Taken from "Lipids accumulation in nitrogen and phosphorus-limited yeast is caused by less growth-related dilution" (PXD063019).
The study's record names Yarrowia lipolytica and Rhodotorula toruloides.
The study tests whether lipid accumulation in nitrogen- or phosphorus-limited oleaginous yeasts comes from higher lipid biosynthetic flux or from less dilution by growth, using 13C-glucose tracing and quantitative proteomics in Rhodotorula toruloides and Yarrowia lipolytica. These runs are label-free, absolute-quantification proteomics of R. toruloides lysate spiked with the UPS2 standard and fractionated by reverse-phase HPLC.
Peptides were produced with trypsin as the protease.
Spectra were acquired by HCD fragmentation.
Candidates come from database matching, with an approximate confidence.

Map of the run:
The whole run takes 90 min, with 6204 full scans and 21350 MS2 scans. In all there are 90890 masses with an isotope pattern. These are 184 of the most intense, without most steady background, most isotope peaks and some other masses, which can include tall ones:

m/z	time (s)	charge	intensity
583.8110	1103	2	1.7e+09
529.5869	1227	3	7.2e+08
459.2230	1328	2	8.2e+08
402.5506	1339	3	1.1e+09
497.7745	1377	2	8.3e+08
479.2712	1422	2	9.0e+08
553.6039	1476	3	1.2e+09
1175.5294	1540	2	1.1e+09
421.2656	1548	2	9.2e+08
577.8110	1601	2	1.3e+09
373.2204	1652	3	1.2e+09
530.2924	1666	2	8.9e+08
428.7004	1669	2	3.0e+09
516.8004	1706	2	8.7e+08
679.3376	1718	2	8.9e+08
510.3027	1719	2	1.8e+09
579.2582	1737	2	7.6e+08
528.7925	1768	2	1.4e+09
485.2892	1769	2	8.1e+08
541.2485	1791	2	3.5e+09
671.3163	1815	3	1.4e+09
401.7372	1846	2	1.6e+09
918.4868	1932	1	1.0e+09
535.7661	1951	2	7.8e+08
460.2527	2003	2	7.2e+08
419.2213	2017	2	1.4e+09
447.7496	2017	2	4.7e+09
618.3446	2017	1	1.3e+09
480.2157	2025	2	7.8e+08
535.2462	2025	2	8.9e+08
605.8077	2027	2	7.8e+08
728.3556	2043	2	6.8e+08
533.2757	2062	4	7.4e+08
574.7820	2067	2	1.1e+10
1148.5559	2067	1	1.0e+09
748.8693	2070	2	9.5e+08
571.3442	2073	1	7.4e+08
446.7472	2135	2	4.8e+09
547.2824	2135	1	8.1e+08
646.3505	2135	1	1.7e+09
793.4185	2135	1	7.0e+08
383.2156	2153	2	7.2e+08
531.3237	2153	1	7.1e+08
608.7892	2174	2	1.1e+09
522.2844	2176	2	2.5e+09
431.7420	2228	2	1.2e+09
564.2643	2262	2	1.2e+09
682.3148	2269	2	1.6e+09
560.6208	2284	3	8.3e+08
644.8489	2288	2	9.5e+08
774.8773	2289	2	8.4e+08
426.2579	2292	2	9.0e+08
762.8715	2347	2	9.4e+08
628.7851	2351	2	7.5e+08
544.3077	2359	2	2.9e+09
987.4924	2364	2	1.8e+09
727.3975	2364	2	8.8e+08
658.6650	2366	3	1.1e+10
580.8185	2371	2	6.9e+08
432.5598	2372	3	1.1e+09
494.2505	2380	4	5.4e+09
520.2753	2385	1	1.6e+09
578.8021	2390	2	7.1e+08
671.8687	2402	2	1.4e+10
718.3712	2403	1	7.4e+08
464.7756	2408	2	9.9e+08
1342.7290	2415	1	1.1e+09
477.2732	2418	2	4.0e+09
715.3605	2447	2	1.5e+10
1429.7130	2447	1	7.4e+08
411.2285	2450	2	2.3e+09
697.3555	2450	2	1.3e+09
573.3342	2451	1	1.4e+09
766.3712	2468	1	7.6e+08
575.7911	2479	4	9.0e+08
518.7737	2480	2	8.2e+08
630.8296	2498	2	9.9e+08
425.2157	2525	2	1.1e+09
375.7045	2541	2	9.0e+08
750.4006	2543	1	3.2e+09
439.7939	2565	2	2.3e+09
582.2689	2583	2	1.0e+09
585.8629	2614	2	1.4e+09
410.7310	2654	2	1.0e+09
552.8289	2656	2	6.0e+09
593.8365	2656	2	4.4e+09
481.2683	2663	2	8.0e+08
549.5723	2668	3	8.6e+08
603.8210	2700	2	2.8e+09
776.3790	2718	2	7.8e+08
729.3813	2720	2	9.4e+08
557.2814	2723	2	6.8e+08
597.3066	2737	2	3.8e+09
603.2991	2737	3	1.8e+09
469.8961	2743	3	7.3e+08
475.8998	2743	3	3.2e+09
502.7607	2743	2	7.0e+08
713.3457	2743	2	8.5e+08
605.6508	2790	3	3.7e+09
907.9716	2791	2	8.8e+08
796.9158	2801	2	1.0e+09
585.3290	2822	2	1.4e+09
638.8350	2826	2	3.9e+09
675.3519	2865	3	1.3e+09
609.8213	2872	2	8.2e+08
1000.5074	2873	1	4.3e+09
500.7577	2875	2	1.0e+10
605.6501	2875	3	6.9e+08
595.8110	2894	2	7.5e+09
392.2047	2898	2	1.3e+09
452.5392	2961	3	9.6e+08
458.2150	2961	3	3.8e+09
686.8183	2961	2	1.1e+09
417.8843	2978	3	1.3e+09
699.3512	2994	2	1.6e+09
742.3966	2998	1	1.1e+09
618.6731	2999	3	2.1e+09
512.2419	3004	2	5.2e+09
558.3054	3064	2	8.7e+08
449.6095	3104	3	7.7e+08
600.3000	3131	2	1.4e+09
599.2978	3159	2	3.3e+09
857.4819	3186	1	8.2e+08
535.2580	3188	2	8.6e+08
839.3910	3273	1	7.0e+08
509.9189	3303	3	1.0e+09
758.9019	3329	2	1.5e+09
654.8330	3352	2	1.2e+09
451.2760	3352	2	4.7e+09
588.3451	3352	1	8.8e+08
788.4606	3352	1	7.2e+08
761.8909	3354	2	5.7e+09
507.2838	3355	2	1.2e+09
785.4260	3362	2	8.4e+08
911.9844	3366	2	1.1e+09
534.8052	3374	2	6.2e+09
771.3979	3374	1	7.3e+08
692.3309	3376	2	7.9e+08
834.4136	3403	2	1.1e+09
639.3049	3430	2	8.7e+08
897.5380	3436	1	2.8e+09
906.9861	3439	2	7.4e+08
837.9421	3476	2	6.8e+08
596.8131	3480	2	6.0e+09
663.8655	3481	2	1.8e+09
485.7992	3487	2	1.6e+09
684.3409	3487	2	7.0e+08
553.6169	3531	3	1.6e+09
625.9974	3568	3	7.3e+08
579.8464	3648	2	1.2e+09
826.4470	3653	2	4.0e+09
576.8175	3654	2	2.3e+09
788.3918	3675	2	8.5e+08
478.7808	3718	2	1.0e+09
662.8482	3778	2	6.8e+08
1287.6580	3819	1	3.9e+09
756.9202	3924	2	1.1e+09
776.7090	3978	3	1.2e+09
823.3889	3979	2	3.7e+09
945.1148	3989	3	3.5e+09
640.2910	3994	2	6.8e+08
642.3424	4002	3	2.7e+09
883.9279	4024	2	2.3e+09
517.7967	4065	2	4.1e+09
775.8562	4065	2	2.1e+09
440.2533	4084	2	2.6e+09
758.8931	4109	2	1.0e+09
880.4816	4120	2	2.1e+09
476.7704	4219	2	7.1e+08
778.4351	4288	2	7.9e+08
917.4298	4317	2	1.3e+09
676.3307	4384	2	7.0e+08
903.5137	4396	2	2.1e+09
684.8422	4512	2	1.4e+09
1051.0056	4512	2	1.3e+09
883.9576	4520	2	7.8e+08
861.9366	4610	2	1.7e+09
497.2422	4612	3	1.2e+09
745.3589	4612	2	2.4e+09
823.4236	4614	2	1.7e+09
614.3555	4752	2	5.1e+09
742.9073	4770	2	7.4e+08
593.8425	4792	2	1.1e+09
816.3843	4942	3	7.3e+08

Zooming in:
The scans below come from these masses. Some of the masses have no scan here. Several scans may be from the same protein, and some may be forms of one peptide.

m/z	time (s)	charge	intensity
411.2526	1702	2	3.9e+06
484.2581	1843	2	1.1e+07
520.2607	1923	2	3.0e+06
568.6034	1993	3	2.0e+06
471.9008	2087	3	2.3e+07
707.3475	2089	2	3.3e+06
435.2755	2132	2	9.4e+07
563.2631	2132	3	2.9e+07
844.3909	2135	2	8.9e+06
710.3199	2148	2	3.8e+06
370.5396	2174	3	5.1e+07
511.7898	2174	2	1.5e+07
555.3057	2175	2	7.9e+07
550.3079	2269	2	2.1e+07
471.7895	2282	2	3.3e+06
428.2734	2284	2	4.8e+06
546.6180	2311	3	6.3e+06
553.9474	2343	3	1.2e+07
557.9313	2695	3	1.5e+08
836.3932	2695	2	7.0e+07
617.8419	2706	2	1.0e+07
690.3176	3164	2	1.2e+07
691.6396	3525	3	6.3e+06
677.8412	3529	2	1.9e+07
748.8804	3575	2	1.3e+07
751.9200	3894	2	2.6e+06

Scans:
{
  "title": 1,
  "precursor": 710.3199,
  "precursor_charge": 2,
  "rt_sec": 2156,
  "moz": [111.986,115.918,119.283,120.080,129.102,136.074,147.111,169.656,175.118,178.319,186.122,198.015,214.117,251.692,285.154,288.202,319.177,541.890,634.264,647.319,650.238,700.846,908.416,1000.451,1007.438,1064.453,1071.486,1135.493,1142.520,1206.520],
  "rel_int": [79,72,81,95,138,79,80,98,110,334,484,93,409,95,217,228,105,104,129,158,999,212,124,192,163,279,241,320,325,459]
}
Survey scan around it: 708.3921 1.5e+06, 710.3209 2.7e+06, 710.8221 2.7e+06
Peaks accounted for: nothing assigned
Call: unassigned

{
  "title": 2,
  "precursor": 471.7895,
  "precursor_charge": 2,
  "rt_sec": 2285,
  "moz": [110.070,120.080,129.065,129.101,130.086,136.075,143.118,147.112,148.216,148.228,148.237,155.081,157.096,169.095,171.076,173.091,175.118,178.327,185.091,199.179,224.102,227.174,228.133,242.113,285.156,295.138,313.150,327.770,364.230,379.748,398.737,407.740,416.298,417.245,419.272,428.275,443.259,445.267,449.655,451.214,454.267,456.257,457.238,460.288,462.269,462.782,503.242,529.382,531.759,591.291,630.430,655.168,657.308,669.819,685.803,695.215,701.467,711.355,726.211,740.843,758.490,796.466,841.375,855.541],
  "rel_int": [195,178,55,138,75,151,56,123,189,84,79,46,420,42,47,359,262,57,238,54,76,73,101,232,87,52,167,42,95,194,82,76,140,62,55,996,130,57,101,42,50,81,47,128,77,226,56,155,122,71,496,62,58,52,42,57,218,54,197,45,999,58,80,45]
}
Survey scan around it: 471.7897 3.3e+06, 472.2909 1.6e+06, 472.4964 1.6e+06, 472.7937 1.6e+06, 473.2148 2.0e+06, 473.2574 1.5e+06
Peaks accounted for: y1 147.112, y3 416.298, y4 529.382, y5 630.430, y6 701.467, y7 758.490, y7(2+) 379.748, y8 855.541, y8(2+) 428.275, b2 185.091, b3 242.113, b4 313.150, b8 796.466, b8(2+) 398.737, y1-H2O 129.101, y1-NH3 130.086, y8-H2O(2+) 419.272, b3-H2O 224.102, b4-H2O 295.138, a2 157.096, a4 285.156, p-H2O(2+) 462.782, int. GA 129.065, int. PG 155.081, int. AT 173.091, int. IL-CO 199.179, int. IL 227.174
Call: SPGATILRK [99%]
Protein: Argininosuccinate synthase (RHTO0S_04e10814g, A0A061AQK2)

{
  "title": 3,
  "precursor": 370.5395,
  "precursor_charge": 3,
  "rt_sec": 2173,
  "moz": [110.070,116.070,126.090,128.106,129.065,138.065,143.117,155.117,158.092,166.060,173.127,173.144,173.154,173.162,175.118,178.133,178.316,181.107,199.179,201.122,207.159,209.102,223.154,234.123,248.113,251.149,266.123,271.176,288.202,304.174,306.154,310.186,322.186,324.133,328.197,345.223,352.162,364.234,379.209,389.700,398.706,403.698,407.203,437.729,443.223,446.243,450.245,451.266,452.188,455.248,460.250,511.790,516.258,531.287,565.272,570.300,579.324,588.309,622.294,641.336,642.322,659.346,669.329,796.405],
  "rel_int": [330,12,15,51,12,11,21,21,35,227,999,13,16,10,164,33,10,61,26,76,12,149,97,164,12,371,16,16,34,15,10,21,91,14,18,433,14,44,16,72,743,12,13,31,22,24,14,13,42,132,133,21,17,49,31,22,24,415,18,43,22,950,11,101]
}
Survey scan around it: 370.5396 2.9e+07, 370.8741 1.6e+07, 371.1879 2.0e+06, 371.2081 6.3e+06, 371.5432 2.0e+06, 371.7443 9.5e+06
Peaks accounted for: y1 175.118, y2 288.202, y3 345.223, y4 460.250, y5 531.287, y6 588.309, y7 659.346, y8 796.405, y8(2+) 398.706, y9(2+) 455.248, y10(2+) 511.790, b2 201.122, b4 451.266, b6 579.324, y1-NH3 158.092, y2-NH3 271.176, y3-NH3 328.197, y4-NH3 443.223, y6-H2O 570.300, y7-H2O 641.336, y7-NH3 642.322, y8-H2O(2+) 389.700, y9-H2O(2+) 446.243, a2 173.127, int. AG 129.065, int. HA-CO 181.107, int. HA 209.102, int. IH-CO 223.154, int. IH 251.149, int. HAG 266.123, int. IHA 322.186, int. LIH 364.234, int. IHAG 379.209, imm. H 110.070
Call: SLIHAGADGLR [99%]
Protein: Inosine-5'-monophosphate dehydrogenase (FGENESH: predicted gene_1.27, A0A0K3CAJ2)

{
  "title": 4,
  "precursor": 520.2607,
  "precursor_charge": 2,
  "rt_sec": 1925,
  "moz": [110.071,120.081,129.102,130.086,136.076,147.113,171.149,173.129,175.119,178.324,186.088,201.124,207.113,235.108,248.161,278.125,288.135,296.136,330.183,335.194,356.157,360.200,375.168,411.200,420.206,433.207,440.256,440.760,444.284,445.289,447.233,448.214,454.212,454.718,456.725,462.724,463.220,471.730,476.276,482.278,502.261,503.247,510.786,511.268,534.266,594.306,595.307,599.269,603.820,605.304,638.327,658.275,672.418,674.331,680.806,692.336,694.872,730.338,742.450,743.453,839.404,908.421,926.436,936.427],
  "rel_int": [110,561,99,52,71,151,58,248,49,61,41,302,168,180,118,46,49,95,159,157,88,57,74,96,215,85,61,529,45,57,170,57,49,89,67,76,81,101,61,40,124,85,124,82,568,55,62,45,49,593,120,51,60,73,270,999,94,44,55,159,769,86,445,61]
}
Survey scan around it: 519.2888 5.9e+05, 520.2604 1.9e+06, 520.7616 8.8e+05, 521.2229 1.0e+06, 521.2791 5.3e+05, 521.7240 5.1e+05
Peaks accounted for: y1 175.119, y3 360.200, y4 447.233, y5 534.266, y6 605.304, y7 692.336, y8 839.404, y8(2+) 420.206, y9 926.436, b2 201.124, y7-H2O 674.331, y8-H2O(2+) 411.200, y9-H2O 908.421, y9-H2O(2+) 454.718, b3-H2O 330.183, a2 173.129, int. QG 186.088, int. SF-CO 207.113, int. SF 235.108, imm. F 120.081
Call: LSFSASSQGR [99%]
Protein: RHTO0S02e04346g1_1 (RHTO0S_02e04346g, A0A061AGA3)

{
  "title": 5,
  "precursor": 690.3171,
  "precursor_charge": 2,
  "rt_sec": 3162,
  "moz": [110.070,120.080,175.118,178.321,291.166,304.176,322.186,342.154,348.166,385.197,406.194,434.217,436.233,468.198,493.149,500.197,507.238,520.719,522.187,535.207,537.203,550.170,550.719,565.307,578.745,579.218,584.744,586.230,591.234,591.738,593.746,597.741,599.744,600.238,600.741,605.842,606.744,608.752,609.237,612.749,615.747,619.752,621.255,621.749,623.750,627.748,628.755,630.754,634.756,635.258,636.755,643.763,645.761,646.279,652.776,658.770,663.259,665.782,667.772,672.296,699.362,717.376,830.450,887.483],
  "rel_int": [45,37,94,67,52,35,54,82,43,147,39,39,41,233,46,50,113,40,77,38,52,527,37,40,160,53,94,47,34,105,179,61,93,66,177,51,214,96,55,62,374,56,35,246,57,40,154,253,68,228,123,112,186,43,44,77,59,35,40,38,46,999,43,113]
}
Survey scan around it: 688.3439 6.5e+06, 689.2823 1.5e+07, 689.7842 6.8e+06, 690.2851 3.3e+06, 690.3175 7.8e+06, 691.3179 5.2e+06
Peaks accounted for: y3 291.166, y4 406.194, y5 507.238, y7 717.376, y8 830.450, y9 887.483, b3 342.154, b4 493.149, b5 550.170, b6 663.259, y7-H2O 699.362, a6 635.258, imm. H 110.070, imm. F 120.080
Call: HGFC(+47.98)GIPITDSGK [90%]
Protein: Inosine-5'-monophosphate dehydrogenase (FGENESH: predicted gene_1.27, A0A0K3CAJ2)

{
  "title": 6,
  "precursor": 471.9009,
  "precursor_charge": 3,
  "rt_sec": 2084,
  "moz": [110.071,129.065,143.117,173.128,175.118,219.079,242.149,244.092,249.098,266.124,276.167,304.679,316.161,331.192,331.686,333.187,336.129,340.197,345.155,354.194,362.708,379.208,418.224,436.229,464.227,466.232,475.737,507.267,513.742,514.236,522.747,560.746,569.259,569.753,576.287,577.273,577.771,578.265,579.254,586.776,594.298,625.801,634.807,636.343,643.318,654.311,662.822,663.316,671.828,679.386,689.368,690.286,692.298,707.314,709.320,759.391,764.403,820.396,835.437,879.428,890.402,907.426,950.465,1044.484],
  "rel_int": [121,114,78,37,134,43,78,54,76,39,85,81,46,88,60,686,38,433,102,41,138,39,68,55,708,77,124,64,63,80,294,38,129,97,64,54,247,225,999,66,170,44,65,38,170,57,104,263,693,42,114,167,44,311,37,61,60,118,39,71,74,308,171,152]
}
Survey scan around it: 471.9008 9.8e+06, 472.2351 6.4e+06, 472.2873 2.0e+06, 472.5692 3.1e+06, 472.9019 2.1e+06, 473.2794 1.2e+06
Peaks accounted for: y1 175.118, y2 276.167, y3 333.187, y4 464.227, y5 579.254, y6 707.314, y7 820.396, y8 907.426, y9 1044.484, y9(2+) 522.747, y10(2+) 586.776, y11(2+) 643.318, y12(2+) 671.828, b2 129.065, b3 242.149, b5 507.267, b6 594.298, b7(2+) 354.194, b8 835.437, b8(2+) 418.224, b9 950.465, b9(2+) 475.737, y3-NH3 316.161, y6-NH3 690.286, y6-H2O(2+) 345.155, y8-NH3 890.402, y9-H2O(2+) 513.742, y9-NH3(2+) 514.236, y10-H2O(2+) 577.771, y10-NH3(2+) 578.265, y11-NH3(2+) 634.807, y12-H2O(2+) 662.822, y12-NH3(2+) 663.316, b6-H2O 576.287, b6-NH3 577.273, b7-H2O 689.368, int. QD 244.092, int. QH 266.124, int. LQH 379.208, int. GLQH 436.229, imm. H 110.071
Call: AGLQHSLQDMGTR [99%]
Protein: Inosine-5'-monophosphate dehydrogenase (FGENESH: predicted gene_1.27, A0A0K3CAJ2)

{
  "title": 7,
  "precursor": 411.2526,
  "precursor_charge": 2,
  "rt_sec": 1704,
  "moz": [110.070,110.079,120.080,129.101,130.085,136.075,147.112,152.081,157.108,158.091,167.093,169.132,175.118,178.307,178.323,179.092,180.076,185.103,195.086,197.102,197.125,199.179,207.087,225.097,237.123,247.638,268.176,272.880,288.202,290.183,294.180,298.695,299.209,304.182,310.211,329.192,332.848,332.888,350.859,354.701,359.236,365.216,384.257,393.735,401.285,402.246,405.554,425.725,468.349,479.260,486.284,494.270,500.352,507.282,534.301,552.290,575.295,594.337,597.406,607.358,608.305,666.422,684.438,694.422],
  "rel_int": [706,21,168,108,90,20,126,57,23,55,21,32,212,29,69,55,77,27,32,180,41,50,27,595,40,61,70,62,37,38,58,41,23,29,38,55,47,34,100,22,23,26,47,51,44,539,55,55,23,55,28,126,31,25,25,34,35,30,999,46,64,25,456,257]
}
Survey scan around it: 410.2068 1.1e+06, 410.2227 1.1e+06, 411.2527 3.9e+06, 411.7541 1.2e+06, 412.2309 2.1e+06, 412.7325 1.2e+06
Peaks accounted for: y1 175.118, y2 288.202, y3 401.285, y4 500.352, y5 597.406, y5(2+) 299.209, y6 684.438, b2 225.097, b5 534.301, y1-H2O 157.108, y1-NH3 158.091, y3-NH3 384.257, y6-H2O 666.422, b2-H2O 207.087, a2 197.102, p-H2O(2+) 402.246, int. PVL 310.211, imm. H 110.070
Call: HSPVLLR [99%]
Protein: DUF221-domain-containing protein (FGENESH: predicted gene_7.377, A0A0K3CLP7)

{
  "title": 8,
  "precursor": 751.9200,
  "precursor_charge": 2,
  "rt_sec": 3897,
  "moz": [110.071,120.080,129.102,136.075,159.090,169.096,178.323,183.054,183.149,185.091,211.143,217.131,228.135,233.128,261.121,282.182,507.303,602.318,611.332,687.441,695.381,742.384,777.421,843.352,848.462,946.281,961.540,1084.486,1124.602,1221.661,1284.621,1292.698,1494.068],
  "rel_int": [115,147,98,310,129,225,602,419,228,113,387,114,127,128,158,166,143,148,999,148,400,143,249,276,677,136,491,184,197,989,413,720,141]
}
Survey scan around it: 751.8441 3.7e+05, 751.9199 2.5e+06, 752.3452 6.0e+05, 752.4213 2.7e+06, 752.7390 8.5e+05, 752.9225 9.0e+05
Peaks accounted for: y6 777.421, y7 848.462, y8 961.540, y9 1124.602, y10 1221.661, y10(2+) 611.332, y11 1292.698, y12(2+) 695.381, b2 211.143, b3 282.182, a2 183.149, int. PA 169.096, int. PY-CO 233.128, int. PY 261.121, imm. Y 136.075
Call: IPAPYIATQYPIR [99%]
Protein: RHTO0S02e04346g1_1 (RHTO0S_02e04346g, A0A061AGA3)

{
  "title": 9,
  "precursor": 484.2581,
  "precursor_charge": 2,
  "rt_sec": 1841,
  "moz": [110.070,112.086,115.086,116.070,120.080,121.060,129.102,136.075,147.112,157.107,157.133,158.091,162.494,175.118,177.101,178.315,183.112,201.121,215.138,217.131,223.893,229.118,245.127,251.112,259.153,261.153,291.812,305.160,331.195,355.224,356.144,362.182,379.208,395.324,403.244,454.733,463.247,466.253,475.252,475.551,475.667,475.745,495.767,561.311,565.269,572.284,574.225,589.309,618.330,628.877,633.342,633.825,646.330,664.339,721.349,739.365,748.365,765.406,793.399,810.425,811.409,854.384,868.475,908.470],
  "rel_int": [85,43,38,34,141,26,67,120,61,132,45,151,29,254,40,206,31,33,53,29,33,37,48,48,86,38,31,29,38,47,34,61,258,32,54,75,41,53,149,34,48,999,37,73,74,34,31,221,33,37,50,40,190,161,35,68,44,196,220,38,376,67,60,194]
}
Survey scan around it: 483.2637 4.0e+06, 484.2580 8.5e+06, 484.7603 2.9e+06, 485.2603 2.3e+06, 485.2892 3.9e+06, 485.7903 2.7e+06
Peaks accounted for: y1 175.118, y3 379.208, y5 565.269, y6 664.339, y7 811.409, b3 403.244, b5 589.309, b6 646.330, b7 793.399, y1-H2O 157.107, y1-NH3 158.091, y2-NH3 305.160, y3-NH3 362.182, b5-NH3 572.284, a5 561.311, a6 618.330, a7 765.406, p-H2O(2+) 475.252, p-NH3(2+) 475.745, imm. R-NH3 112.086, imm. F 120.080
Call: RFVGEGFR [99%]
Protein: Nucleotide-diphospho-sugar transferase (AAT19DRAFT_13765, A0A2T0A9P4)

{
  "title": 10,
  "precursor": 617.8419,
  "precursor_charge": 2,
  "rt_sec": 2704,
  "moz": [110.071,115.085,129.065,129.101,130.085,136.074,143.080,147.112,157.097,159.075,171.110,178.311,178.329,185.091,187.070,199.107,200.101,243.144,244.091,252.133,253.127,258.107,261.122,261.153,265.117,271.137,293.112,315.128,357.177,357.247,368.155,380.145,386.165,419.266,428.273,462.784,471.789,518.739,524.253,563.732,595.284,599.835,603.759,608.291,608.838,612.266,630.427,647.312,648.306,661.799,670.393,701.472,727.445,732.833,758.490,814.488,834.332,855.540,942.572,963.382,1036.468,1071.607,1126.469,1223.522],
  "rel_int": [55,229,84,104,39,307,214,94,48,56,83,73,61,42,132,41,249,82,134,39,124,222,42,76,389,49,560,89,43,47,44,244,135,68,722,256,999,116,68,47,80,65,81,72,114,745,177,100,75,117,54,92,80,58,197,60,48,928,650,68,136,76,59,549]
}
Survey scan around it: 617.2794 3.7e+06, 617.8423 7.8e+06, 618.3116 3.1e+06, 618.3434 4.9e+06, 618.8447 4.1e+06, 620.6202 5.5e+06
Against scan 2, the neutral mass is about 292.10 Da heavier. Recurring here: scan 2's y1, y5, y6, y7, y8 and y8(2+).
Peaks accounted for: y1 147.112, y5 630.427, y6 701.472, y7 758.490, y8 855.540, y8(2+) 428.273, y9 942.572, y9(2+) 471.789, y10 1071.607, b2 293.112, b3 380.145, y1-H2O 129.101, y1-NH3 130.085, y8-H2O(2+) 419.266, y9-H2O(2+) 462.784, a2 265.117, p-H2O(2+) 608.838, int. GA 129.065, int. SP-CO 157.097, int. SP 185.091, imm. Y 136.074
Call: YESPGATILRK [99%]
Protein: Argininosuccinate synthase (RHTO0S_04e10814g, A0A061AQK2)

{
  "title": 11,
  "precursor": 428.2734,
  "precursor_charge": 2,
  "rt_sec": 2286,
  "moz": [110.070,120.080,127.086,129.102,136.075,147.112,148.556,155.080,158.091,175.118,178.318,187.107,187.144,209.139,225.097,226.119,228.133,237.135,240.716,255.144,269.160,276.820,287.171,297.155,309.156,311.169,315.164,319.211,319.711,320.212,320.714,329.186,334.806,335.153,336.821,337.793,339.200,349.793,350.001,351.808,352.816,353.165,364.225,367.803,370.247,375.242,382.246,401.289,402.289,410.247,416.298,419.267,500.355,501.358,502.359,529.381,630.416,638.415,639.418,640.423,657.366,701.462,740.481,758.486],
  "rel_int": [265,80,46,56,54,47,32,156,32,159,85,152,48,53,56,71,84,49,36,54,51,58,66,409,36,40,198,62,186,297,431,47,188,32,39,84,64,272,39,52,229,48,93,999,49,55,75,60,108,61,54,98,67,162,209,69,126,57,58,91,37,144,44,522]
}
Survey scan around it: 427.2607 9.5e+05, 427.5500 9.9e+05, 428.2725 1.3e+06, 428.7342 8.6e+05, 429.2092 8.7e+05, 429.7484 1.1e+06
Relative to scan 2, the neutral mass is about 87.03 Da lighter. Shared peaks include scan 2's y1, y3, y4, y6 and y7. Shifted by that mass: scan 2's b3 to 155.080 (b2 here), b4 to 226.119 (b3 here).
Peaks accounted for: y1 147.112, y3 416.298, y4 529.381, y6 701.462, y7 758.486, b2 155.080, b3 226.119, y1-H2O 129.102, y7-H2O 740.481, b4-H2O 309.156, a2 127.086, p-H2O(2+) 419.267
Call: PGATILRK [99%]
Protein: Argininosuccinate synthase (RHTO0S_04e10814g, A0A061AQK2)

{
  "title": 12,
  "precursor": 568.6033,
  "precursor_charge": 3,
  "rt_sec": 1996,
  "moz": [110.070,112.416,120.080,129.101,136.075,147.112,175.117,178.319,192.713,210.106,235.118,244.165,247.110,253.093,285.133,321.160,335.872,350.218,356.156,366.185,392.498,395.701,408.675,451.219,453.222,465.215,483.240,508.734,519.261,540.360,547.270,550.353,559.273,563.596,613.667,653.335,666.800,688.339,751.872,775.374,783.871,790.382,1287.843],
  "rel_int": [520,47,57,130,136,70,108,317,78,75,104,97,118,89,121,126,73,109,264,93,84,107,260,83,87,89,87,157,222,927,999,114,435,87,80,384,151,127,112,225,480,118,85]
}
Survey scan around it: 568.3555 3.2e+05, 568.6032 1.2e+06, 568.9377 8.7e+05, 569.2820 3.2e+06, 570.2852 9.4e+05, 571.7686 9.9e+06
Peaks accounted for: y1 147.112, y2 244.165, y7 688.339, y8 775.374, y14(2+) 783.871, b2 253.093, b6(2+) 408.675, b7(2+) 465.215, b8(2+) 508.734, b11(2+) 666.800, y1-H2O 129.101, y14-CH4SO(2+) 751.872, p-CH4SO(3+) 547.270, imm. H 110.070, imm. Y 136.075
Call: HDRPYM(+15.99)LSMANAGPK [99%]
Protein: peptidylprolyl isomerase (Rt10032_c13g5062, A0A511KMC5)

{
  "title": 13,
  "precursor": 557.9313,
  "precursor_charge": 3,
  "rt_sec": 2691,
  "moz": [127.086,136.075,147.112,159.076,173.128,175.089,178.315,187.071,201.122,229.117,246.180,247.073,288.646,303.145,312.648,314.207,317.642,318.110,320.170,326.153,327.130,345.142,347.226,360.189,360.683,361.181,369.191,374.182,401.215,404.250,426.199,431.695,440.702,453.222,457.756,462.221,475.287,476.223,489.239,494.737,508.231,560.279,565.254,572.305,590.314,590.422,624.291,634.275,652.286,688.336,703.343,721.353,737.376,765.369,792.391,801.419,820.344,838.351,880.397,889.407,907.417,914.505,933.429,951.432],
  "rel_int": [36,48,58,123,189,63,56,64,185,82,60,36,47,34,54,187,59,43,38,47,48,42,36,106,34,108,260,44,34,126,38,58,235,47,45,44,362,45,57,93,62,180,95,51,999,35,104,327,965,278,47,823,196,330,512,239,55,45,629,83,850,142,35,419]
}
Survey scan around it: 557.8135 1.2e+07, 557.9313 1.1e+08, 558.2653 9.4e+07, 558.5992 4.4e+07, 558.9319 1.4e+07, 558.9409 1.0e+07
Peaks accounted for: y1 147.112, y2 246.180, y3 347.226, y4 404.250, y5 475.287, y6 590.314, y7 721.353, y7(2+) 361.181, y8 792.391, y9 907.417, b2 320.170, b4 508.231, b5 565.254, b6 652.286, b7 765.369, b8 880.397, b8(2+) 440.702, b9 951.432, b9(2+) 476.223, y6-H2O 572.305, y7-H2O 703.343, y9-H2O 889.407, b2-NH3 303.145, b6-H2O 634.275, b6-H2O(2+) 317.642, b7-H2O(2+) 374.182, b8-H2O(2+) 431.695, b9-H2O 933.429, a6 624.291, a7 737.376, int. GT 159.076, int. SI-CO 173.128, int. DA 187.071, int. SI 201.122, int. ID 229.117, int. MD 247.073, int. DAM 318.110, int. DAGT 345.142, imm. Y 136.075
Call: YRGMGSIDAMDAGTVK [99%]
Protein: Inosine-5'-monophosphate dehydrogenase (FGENESH: predicted gene_1.27, A0A0K3CAJ2)

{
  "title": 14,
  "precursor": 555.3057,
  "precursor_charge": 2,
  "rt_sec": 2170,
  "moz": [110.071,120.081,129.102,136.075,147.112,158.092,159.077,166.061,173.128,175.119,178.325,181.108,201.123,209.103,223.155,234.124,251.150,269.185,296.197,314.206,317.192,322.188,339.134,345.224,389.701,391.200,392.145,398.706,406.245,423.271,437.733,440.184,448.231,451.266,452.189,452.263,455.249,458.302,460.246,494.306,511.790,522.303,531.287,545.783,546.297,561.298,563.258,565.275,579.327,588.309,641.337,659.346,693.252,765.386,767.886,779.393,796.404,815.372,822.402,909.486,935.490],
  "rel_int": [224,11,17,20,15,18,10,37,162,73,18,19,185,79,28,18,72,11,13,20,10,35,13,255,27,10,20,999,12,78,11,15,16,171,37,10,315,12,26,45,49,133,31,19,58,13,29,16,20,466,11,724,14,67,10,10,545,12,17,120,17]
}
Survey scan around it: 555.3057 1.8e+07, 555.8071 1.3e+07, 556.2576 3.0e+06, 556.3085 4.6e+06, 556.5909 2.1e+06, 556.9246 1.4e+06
Same neutral mass as scan 3, at another charge and at about the same time. Shared peaks include that scan's y4, y5, y6, y7, y8, y8(2+), y9(2+) and y10(2+).
Peaks accounted for: y1 175.119, y3 345.224, y4 460.246, y5 531.287, y6 588.309, y7 659.346, y8 796.404, y8(2+) 398.706, y9 909.486, y9(2+) 455.249, y10(2+) 511.790, b2 201.123, b3 314.206, b4 451.266, b5 522.303, b6 579.327, b8 765.386, b9 822.402, b10 935.490, y1-NH3 158.092, y7-H2O 641.337, y8-H2O(2+) 389.701, b3-H2O 296.197, a2 173.128, a4 423.271, a5 494.306, p-H2O(2+) 546.297, int. HA-CO 181.108, int. HA 209.103, int. IH-CO 223.155, int. IH 251.150, int. IHA 322.188, imm. H 110.071
Call: SLIHAGADGLR [99%]
Protein: Inosine-5'-monophosphate dehydrogenase (FGENESH: predicted gene_1.27, A0A0K3CAJ2)

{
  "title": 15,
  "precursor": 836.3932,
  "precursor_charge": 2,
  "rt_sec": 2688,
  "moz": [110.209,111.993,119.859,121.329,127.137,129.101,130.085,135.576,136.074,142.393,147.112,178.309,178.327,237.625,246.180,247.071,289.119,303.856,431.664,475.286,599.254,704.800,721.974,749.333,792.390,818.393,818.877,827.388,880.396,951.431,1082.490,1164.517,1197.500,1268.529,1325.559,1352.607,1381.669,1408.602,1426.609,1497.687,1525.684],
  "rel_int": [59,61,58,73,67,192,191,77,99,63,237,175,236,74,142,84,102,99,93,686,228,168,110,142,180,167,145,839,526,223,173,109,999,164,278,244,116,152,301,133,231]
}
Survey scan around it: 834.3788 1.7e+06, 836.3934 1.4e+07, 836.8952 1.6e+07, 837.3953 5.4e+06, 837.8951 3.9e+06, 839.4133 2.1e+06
The same neutral mass as scan 13, in a different charge state and at about the same time. Shared peaks include scan 13's b8, b9, y1, y2, y5 and y8.
Peaks accounted for: y1 147.112, y2 246.180, y5 475.286, y8 792.390, y14 1352.607, b8 880.396, b9 951.431, b11 1197.500, b11(2+) 599.254, b12 1268.529, b13 1325.559, b14 1426.609, b15 1525.684, y1-H2O 129.101, y1-NH3 130.085, b14-H2O 1408.602, b14-H2O(2+) 704.800, a15 1497.687, p-H2O(2+) 827.388, imm. Y 136.074
Call: YRGMGSIDAMDAGTVK [99%]
Protein: Inosine-5'-monophosphate dehydrogenase (FGENESH: predicted gene_1.27, A0A0K3CAJ2)

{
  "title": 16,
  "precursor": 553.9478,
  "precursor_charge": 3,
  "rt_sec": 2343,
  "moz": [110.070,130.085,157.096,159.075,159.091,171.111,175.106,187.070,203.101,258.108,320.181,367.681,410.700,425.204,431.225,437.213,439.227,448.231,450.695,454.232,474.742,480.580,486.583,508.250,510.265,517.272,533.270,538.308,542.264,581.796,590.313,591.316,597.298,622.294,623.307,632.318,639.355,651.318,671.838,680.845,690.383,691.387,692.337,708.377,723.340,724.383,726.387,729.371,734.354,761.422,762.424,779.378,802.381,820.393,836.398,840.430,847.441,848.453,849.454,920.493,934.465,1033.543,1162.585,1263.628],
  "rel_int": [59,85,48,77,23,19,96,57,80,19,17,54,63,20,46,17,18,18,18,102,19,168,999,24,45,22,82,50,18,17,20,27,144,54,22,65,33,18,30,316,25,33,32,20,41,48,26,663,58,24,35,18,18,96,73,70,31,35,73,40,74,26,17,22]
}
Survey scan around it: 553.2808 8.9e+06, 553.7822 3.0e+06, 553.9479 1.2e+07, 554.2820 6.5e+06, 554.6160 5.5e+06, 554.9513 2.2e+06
Peaks accounted for: y3 439.227, y4 510.265, y5 597.298, y6 734.354, y6(2+) 367.681, y7 847.441, y8 934.465, y9 1033.543, y9(2+) 517.272, y10 1162.585, y10(2+) 581.796, y11 1263.628, y11(2+) 632.318, y12(2+) 680.845, y12(3+) 454.232, y13(2+) 729.371, y13(3+) 486.583, b2 203.101, y11-H2O(2+) 623.307, y12-H2O(2+) 671.838, a2 175.106, int. PPTE 425.204, imm. H 110.070
Call: TTPPTEVSLHSAYTR [99%]
Protein: BY PROTMAP: gi|472587984|gb|EMS25480.1| Exocyst complex, component Exoc1 [Rhodosporidium toruloides NP11] gi|647401513|emb|CDR47803.1| RHTO0S15e02168g1_1 [Rhodosporidium toruloides] (FGENESH: predicted gene_7.444, A0A0K3CGY4)

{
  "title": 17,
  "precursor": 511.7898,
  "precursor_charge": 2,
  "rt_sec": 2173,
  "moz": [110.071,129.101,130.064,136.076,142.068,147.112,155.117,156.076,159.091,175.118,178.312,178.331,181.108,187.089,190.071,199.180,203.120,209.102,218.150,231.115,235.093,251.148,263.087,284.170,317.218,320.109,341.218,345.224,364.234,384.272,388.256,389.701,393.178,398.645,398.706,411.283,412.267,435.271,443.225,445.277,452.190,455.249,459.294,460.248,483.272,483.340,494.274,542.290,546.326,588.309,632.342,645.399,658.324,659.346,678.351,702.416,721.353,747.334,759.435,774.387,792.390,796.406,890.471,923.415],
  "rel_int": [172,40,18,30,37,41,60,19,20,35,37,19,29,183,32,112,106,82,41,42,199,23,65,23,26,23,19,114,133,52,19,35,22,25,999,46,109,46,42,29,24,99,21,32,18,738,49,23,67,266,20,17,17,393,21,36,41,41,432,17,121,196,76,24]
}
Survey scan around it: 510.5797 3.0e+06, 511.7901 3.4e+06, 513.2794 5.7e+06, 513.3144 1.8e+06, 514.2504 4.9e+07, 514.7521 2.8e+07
Relative to scan 3, this peptide measures about 87.03 Da lighter. The two peak together, so the shorter may have broken off the longer in the ion source. The peaks in common include scan 3's y1, y3, y4, y6, y7, y8, y8(2+) and y9(2+). Moved by the same mass: scan 3's b4 to 364.234 (b3 here).
Peaks accounted for: y1 175.118, y3 345.224, y4 460.248, y6 588.309, y7 659.346, y8 796.406, y8(2+) 398.706, y9(2+) 455.249, b3 364.234, b4 435.271, b7 678.351, y4-NH3 443.225, y8-H2O(2+) 389.701, a2 199.180, int. HA-CO 181.108, int. HA 209.102, int. IH 251.148, imm. H 110.071
Call: LIHAGADGLR [99%]
Protein: Inosine-5'-monophosphate dehydrogenase (FGENESH: predicted gene_1.27, A0A0K3CAJ2)

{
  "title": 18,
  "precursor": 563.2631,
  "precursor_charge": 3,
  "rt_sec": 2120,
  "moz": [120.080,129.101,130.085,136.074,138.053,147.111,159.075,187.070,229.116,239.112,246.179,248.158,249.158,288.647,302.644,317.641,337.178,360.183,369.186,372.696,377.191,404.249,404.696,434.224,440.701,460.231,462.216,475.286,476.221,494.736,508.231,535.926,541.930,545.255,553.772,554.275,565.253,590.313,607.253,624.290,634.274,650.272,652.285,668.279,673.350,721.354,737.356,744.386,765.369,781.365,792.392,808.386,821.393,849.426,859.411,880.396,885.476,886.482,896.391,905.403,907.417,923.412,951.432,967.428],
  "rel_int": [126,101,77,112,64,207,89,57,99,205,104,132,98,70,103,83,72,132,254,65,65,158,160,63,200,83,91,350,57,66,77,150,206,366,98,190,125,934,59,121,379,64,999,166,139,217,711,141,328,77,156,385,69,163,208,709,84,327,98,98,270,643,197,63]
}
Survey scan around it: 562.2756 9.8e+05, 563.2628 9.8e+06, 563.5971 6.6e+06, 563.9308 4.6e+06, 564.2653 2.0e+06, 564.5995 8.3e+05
Relative to scan 13, the neutral mass is about 16.00 Da heavier. Recurring here: scan 13's b8(2+), b9, b9(2+), y1, y2, y4, y5 and y6. Moved by the same mass: that scan's y8 to 808.386, y9 to 923.412.
Peaks accounted for: y1 147.111, y2 246.179, y4 404.249, y5 475.286, y6 590.313, y8 808.386, y8(2+) 404.696, y9 923.412, b3 377.191, b4 508.231, b5 565.253, b6 652.285, b7 765.369, b8 880.396, b8(2+) 440.701, b9 951.432, b9(2+) 476.221, b11(2+) 607.253, y1-H2O 129.101, y1-NH3 130.085, y7-CH4SO 673.350, y8-CH4SO 744.386, y8-CH4SO(2+) 372.696, y9-CH4SO 859.411, y9-H2O 905.403, b6-H2O 634.274, b6-H2O(2+) 317.641, a6 624.290, p-CH4SO(3+) 541.930, int. GT 159.075, int. DA 187.070, int. ID 229.116, imm. Y 136.074
Call: YRGMGSIDAM(+15.99)DAGTVK [99%]
Protein: Inosine-5'-monophosphate dehydrogenase (FGENESH: predicted gene_1.27, A0A0K3CAJ2)

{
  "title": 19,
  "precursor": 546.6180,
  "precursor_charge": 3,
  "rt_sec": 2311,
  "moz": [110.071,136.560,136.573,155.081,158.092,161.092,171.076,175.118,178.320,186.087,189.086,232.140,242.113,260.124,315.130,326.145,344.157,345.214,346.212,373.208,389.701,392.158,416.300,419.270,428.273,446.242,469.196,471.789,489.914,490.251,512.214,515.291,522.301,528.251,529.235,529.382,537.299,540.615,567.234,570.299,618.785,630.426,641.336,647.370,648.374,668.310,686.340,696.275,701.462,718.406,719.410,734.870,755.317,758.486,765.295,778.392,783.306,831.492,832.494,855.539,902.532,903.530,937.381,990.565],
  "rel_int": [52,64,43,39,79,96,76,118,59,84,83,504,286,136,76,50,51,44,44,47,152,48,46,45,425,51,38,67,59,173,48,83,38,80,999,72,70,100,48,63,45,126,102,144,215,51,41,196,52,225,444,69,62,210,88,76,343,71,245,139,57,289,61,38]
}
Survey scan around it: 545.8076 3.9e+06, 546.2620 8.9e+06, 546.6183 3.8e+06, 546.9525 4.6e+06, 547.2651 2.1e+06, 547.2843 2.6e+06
Compared with scan 10, the neutral mass is about 403.16 Da heavier. Shared peaks include that scan's y5, y6, y7, y8, y8(2+) and y9(2+). Shifted by that mass: that scan's b2 to 696.275 (b6 here), b3 to 783.306 (b7 here).
Peaks accounted for: y3 416.300, y4 529.382, y5 630.426, y6 701.462, y7 758.486, y8 855.539, y8(2+) 428.273, y9(2+) 471.789, b5 567.234, b6 696.275, b7 783.306, b7(2+) 392.158, b9 937.381, b9(2+) 469.196, y8-H2O(2+) 419.270, b7-H2O 765.295, a7 755.317, p-H2O(3+) 540.615, int. SPG 242.113
Call: SRGCYESPGATILRK [99%]
Protein: Argininosuccinate synthase (RHTO0S_04e10814g, A0A061AQK2)

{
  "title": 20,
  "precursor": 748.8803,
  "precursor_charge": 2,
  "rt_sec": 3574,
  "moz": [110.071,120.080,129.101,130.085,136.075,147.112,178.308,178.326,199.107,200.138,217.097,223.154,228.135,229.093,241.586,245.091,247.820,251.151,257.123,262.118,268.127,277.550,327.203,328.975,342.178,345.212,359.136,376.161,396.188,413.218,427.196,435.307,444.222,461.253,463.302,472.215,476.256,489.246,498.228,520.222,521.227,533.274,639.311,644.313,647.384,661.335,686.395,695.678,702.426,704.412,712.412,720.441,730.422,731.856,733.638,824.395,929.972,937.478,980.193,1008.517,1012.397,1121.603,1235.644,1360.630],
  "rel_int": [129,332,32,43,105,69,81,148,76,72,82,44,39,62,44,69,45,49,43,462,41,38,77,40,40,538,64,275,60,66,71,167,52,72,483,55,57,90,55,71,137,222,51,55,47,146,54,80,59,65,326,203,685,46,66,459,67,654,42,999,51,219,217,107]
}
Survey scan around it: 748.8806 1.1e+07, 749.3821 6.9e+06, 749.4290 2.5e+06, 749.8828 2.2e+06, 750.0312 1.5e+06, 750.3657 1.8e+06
Peaks accounted for: y1 147.112, y3 345.212, y4 476.256, y5 533.274, y6 661.335, y7 824.395, y8 937.478, y9 1008.517, y10 1121.603, y11 1235.644, b2 262.118, b3 376.161, b4 489.246, y1-H2O 129.101, y1-NH3 130.085, y3-H2O 327.203, b2-NH3 245.091, b3-NH3 359.136, b4-NH3 472.215, a4 461.253, int. PT 199.107, int. NL-CO 200.138, int. NL 228.135, int. NN 229.093, int. NNL 342.178, imm. F 120.080, imm. Y 136.075
Call: FNNLALYQGMPTK [99%]
Protein: peptidylprolyl isomerase (Rt10032_c13g5062, A0A511KMC5)

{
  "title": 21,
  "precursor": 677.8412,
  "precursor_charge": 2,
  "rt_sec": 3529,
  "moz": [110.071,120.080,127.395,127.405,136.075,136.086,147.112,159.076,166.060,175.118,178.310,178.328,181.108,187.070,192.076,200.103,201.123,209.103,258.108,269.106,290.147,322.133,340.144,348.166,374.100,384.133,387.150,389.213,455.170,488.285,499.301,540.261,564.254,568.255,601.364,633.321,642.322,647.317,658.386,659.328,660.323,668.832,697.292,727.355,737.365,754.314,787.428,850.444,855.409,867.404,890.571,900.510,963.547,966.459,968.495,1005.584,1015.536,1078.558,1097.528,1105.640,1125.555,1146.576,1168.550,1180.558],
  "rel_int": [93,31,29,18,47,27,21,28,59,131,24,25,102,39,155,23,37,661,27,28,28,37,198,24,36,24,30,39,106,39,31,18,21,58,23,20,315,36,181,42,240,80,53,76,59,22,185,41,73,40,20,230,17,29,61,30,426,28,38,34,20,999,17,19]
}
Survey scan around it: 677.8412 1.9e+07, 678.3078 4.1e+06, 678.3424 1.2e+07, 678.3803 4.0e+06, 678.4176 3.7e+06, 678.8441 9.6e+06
Peaks accounted for: y1 175.118, y2 290.147, y3 389.213, y4 488.285, y5 601.364, y6 658.386, y7 787.428, y8 900.510, y9 1015.536, y10 1146.576, y11(2+) 642.322, b2 209.103, b3 340.144, b4 455.170, b5 568.255, b6 697.292, b7 754.314, b8 867.404, b9 966.459, b11 1180.558, y11-H2O(2+) 633.321, b3-H2O 322.133, a2 181.108, a5 540.261, p-H2O(2+) 668.832, int. EG-CO 159.076, int. EG 187.070, int. HM 269.106, int. HMD 384.133, imm. H 110.071
Call: AHMDLEGLVVDR [99%]
Protein: Argininosuccinate synthase (RHTO0S_04e10814g, A0A061AQK2)

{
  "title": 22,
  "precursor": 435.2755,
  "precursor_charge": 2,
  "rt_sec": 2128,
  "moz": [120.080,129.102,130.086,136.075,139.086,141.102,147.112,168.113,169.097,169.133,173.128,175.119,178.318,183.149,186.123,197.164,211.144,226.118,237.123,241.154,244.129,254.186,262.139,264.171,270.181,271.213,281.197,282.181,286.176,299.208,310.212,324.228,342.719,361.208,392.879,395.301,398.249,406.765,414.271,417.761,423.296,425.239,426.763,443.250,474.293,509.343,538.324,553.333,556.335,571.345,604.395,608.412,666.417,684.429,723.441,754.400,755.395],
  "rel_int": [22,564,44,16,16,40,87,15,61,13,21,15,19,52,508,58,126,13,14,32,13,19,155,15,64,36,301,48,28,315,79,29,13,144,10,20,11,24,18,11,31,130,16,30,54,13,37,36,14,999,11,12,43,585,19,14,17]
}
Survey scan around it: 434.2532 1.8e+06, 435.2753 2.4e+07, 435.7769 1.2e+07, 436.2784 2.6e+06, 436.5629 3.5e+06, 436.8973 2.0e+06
Peaks accounted for: y1 147.112, y2 262.139, y3 361.208, y4 474.293, y5 571.345, y5(2+) 286.176, y6 684.429, y6(2+) 342.719, y7(2+) 406.765, b2 186.123, b3 299.208, b5 509.343, b6 608.412, b7 723.441, y1-H2O 129.102, y1-NH3 130.086, y2-H2O 244.129, y5-H2O 553.333, y6-H2O 666.417, y7-NH3(2+) 398.249, b2-H2O 168.113, b2-NH3 169.097, b3-H2O 281.197, b3-NH3 282.181, a3 271.213, p-NH3(2+) 426.763, int. LP-CO 183.149, int. LP 211.144, int. PLV 310.212, int. LPL 324.228, int. LPLV 423.296, int. PLVD 425.239
Call: GKLPLVDK [95%]
Protein: Inosine-5'-monophosphate dehydrogenase (FGENESH: predicted gene_1.27, A0A0K3CAJ2)

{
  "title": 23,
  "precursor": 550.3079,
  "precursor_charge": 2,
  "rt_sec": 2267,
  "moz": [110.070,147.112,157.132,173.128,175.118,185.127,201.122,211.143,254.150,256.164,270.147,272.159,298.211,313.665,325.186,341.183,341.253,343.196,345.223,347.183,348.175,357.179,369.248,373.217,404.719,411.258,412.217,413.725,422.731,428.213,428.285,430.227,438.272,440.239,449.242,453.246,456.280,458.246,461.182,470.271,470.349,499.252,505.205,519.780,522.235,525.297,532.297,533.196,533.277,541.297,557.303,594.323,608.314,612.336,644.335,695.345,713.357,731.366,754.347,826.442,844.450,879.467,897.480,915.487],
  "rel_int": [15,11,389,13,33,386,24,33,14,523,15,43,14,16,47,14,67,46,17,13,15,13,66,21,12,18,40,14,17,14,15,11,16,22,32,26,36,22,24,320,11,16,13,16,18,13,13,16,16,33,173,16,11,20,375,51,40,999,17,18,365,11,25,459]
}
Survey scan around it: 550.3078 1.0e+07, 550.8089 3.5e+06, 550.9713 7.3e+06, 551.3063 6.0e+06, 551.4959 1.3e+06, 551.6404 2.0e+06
Peaks accounted for: y1 175.118, y3 373.217, y4 470.271, y5 557.303, y6 644.335, y7 731.366, y8 844.450, y8(2+) 422.731, y9 915.487, y9(2+) 458.246, b2 185.127, b3 256.164, b4 369.248, b5 456.280, y4-NH3 453.246, y5-H2O(2+) 270.147, y6-H2O(2+) 313.665, y7-H2O 713.357, y7-H2O(2+) 357.179, y8-H2O 826.442, y8-H2O(2+) 413.725, y9-H2O 897.480, y9-H2O(2+) 449.242, b5-H2O 438.272, b6-H2O 525.297, b7-H2O 612.336, a2 157.132, a4 341.253, a5 428.285, p-H2O(2+) 541.297, int. LS-CO 173.128, int. LS 201.122, int. ALS-H2O 254.150, int. ALS 272.159, int. LAL 298.211
Call: ALALSSSPPTR [99%]
Protein: RHTO0S02e04346g1_1 (RHTO0S_02e04346g, A0A061AGA3)

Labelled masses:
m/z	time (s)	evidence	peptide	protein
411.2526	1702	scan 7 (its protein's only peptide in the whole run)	HSPVLLR	DUF221-domain-containing protein (A0A0K3CLP7) (rests on one peptide)
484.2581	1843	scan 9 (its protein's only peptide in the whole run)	RFVGEGFR	Nucleotide-diphospho-sugar transferase (A0A2T0A9P4) (rests on one peptide)
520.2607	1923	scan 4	LSFSASSQGR	RHTO0S02e04346g1_1 (A0A061AGA3)
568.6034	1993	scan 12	HDRPYM(+15.99)LSMANAGPK	peptidylprolyl isomerase (A0A511KMC5)
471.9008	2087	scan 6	AGLQHSLQDMGTR	Inosine-5'-monophosphate dehydrogenase (A0A0K3CAJ2)
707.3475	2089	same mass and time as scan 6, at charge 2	AGLQHSLQDMGTR	Inosine-5'-monophosphate dehydrogenase (A0A0K3CAJ2)
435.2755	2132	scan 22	GKLPLVDK	Inosine-5'-monophosphate dehydrogenase (A0A0K3CAJ2)
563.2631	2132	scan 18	YRGMGSIDAM(+15.99)DAGTVK	Inosine-5'-monophosphate dehydrogenase (A0A0K3CAJ2)
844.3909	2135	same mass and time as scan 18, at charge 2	YRGMGSIDAM(+15.99)DAGTVK	Inosine-5'-monophosphate dehydrogenase (A0A0K3CAJ2)
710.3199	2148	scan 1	no label	-
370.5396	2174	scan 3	SLIHAGADGLR	Inosine-5'-monophosphate dehydrogenase (A0A0K3CAJ2)
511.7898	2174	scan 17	LIHAGADGLR	Inosine-5'-monophosphate dehydrogenase (A0A0K3CAJ2)
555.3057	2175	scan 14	SLIHAGADGLR	Inosine-5'-monophosphate dehydrogenase (A0A0K3CAJ2)
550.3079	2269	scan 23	ALALSSSPPTR	RHTO0S02e04346g1_1 (A0A061AGA3)
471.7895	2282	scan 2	SPGATILRK	Argininosuccinate synthase (A0A061AQK2)
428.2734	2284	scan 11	PGATILRK	Argininosuccinate synthase (A0A061AQK2)
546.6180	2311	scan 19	SRGCYESPGATILRK	Argininosuccinate synthase (A0A061AQK2)
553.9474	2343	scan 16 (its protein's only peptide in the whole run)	TTPPTEVSLHSAYTR	BY PROTMAP: gi|472587984|gb|EMS25480.1| Exocyst complex, component Exoc1 [Rhodosporidium toruloides NP11] gi|647401513|emb|CDR47803.1| RHTO0S15e02168g1_1 [Rhodosporidium toruloides] (A0A0K3CGY4) (rests on one peptide)
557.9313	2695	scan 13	YRGMGSIDAMDAGTVK	Inosine-5'-monophosphate dehydrogenase (A0A0K3CAJ2)
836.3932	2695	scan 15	YRGMGSIDAMDAGTVK	Inosine-5'-monophosphate dehydrogenase (A0A0K3CAJ2)
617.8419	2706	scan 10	YESPGATILRK	Argininosuccinate synthase (A0A061AQK2)
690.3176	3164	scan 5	HGFC(+47.98)GIPITDSGK	Inosine-5'-monophosphate dehydrogenase (A0A0K3CAJ2)
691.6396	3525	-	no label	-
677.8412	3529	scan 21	AHMDLEGLVVDR	Argininosuccinate synthase (A0A061AQK2)
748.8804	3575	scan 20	FNNLALYQGMPTK	peptidylprolyl isomerase (A0A511KMC5)
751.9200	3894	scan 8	IPAPYIATQYPIR	RHTO0S02e04346g1_1 (A0A061AGA3)

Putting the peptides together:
- Scans 2, 10, 11, 19 and 21: 5 peptides of Argininosuccinate synthase (RHTO0S_04e10814g, A0A061AQK2). These scans cover residues 293-319 of its 442 residues.
- Scans 3, 5, 6, 13, 14, 15, 17, 18 and 22: 6 peptides of Inosine-5'-monophosphate dehydrogenase (FGENESH: predicted gene_1.27, A0A0K3CAJ2). These scans cover residues 144-156, 211-218, 317-327, 416-431 and 479-491 of its 532 residues.
- Scans 4, 8 and 23: 3 peptides of RHTO0S02e04346g1_1 (RHTO0S_02e04346g, A0A061AGA3). These scans cover residues 647-659 and 1156-1176 of its 1215 residues.
- Scans 12 and 20: 2 peptides of peptidylprolyl isomerase (Rt10032_c13g5062, A0A511KMC5). These scans cover residues 434-446 and 604-618 of its 677 residues.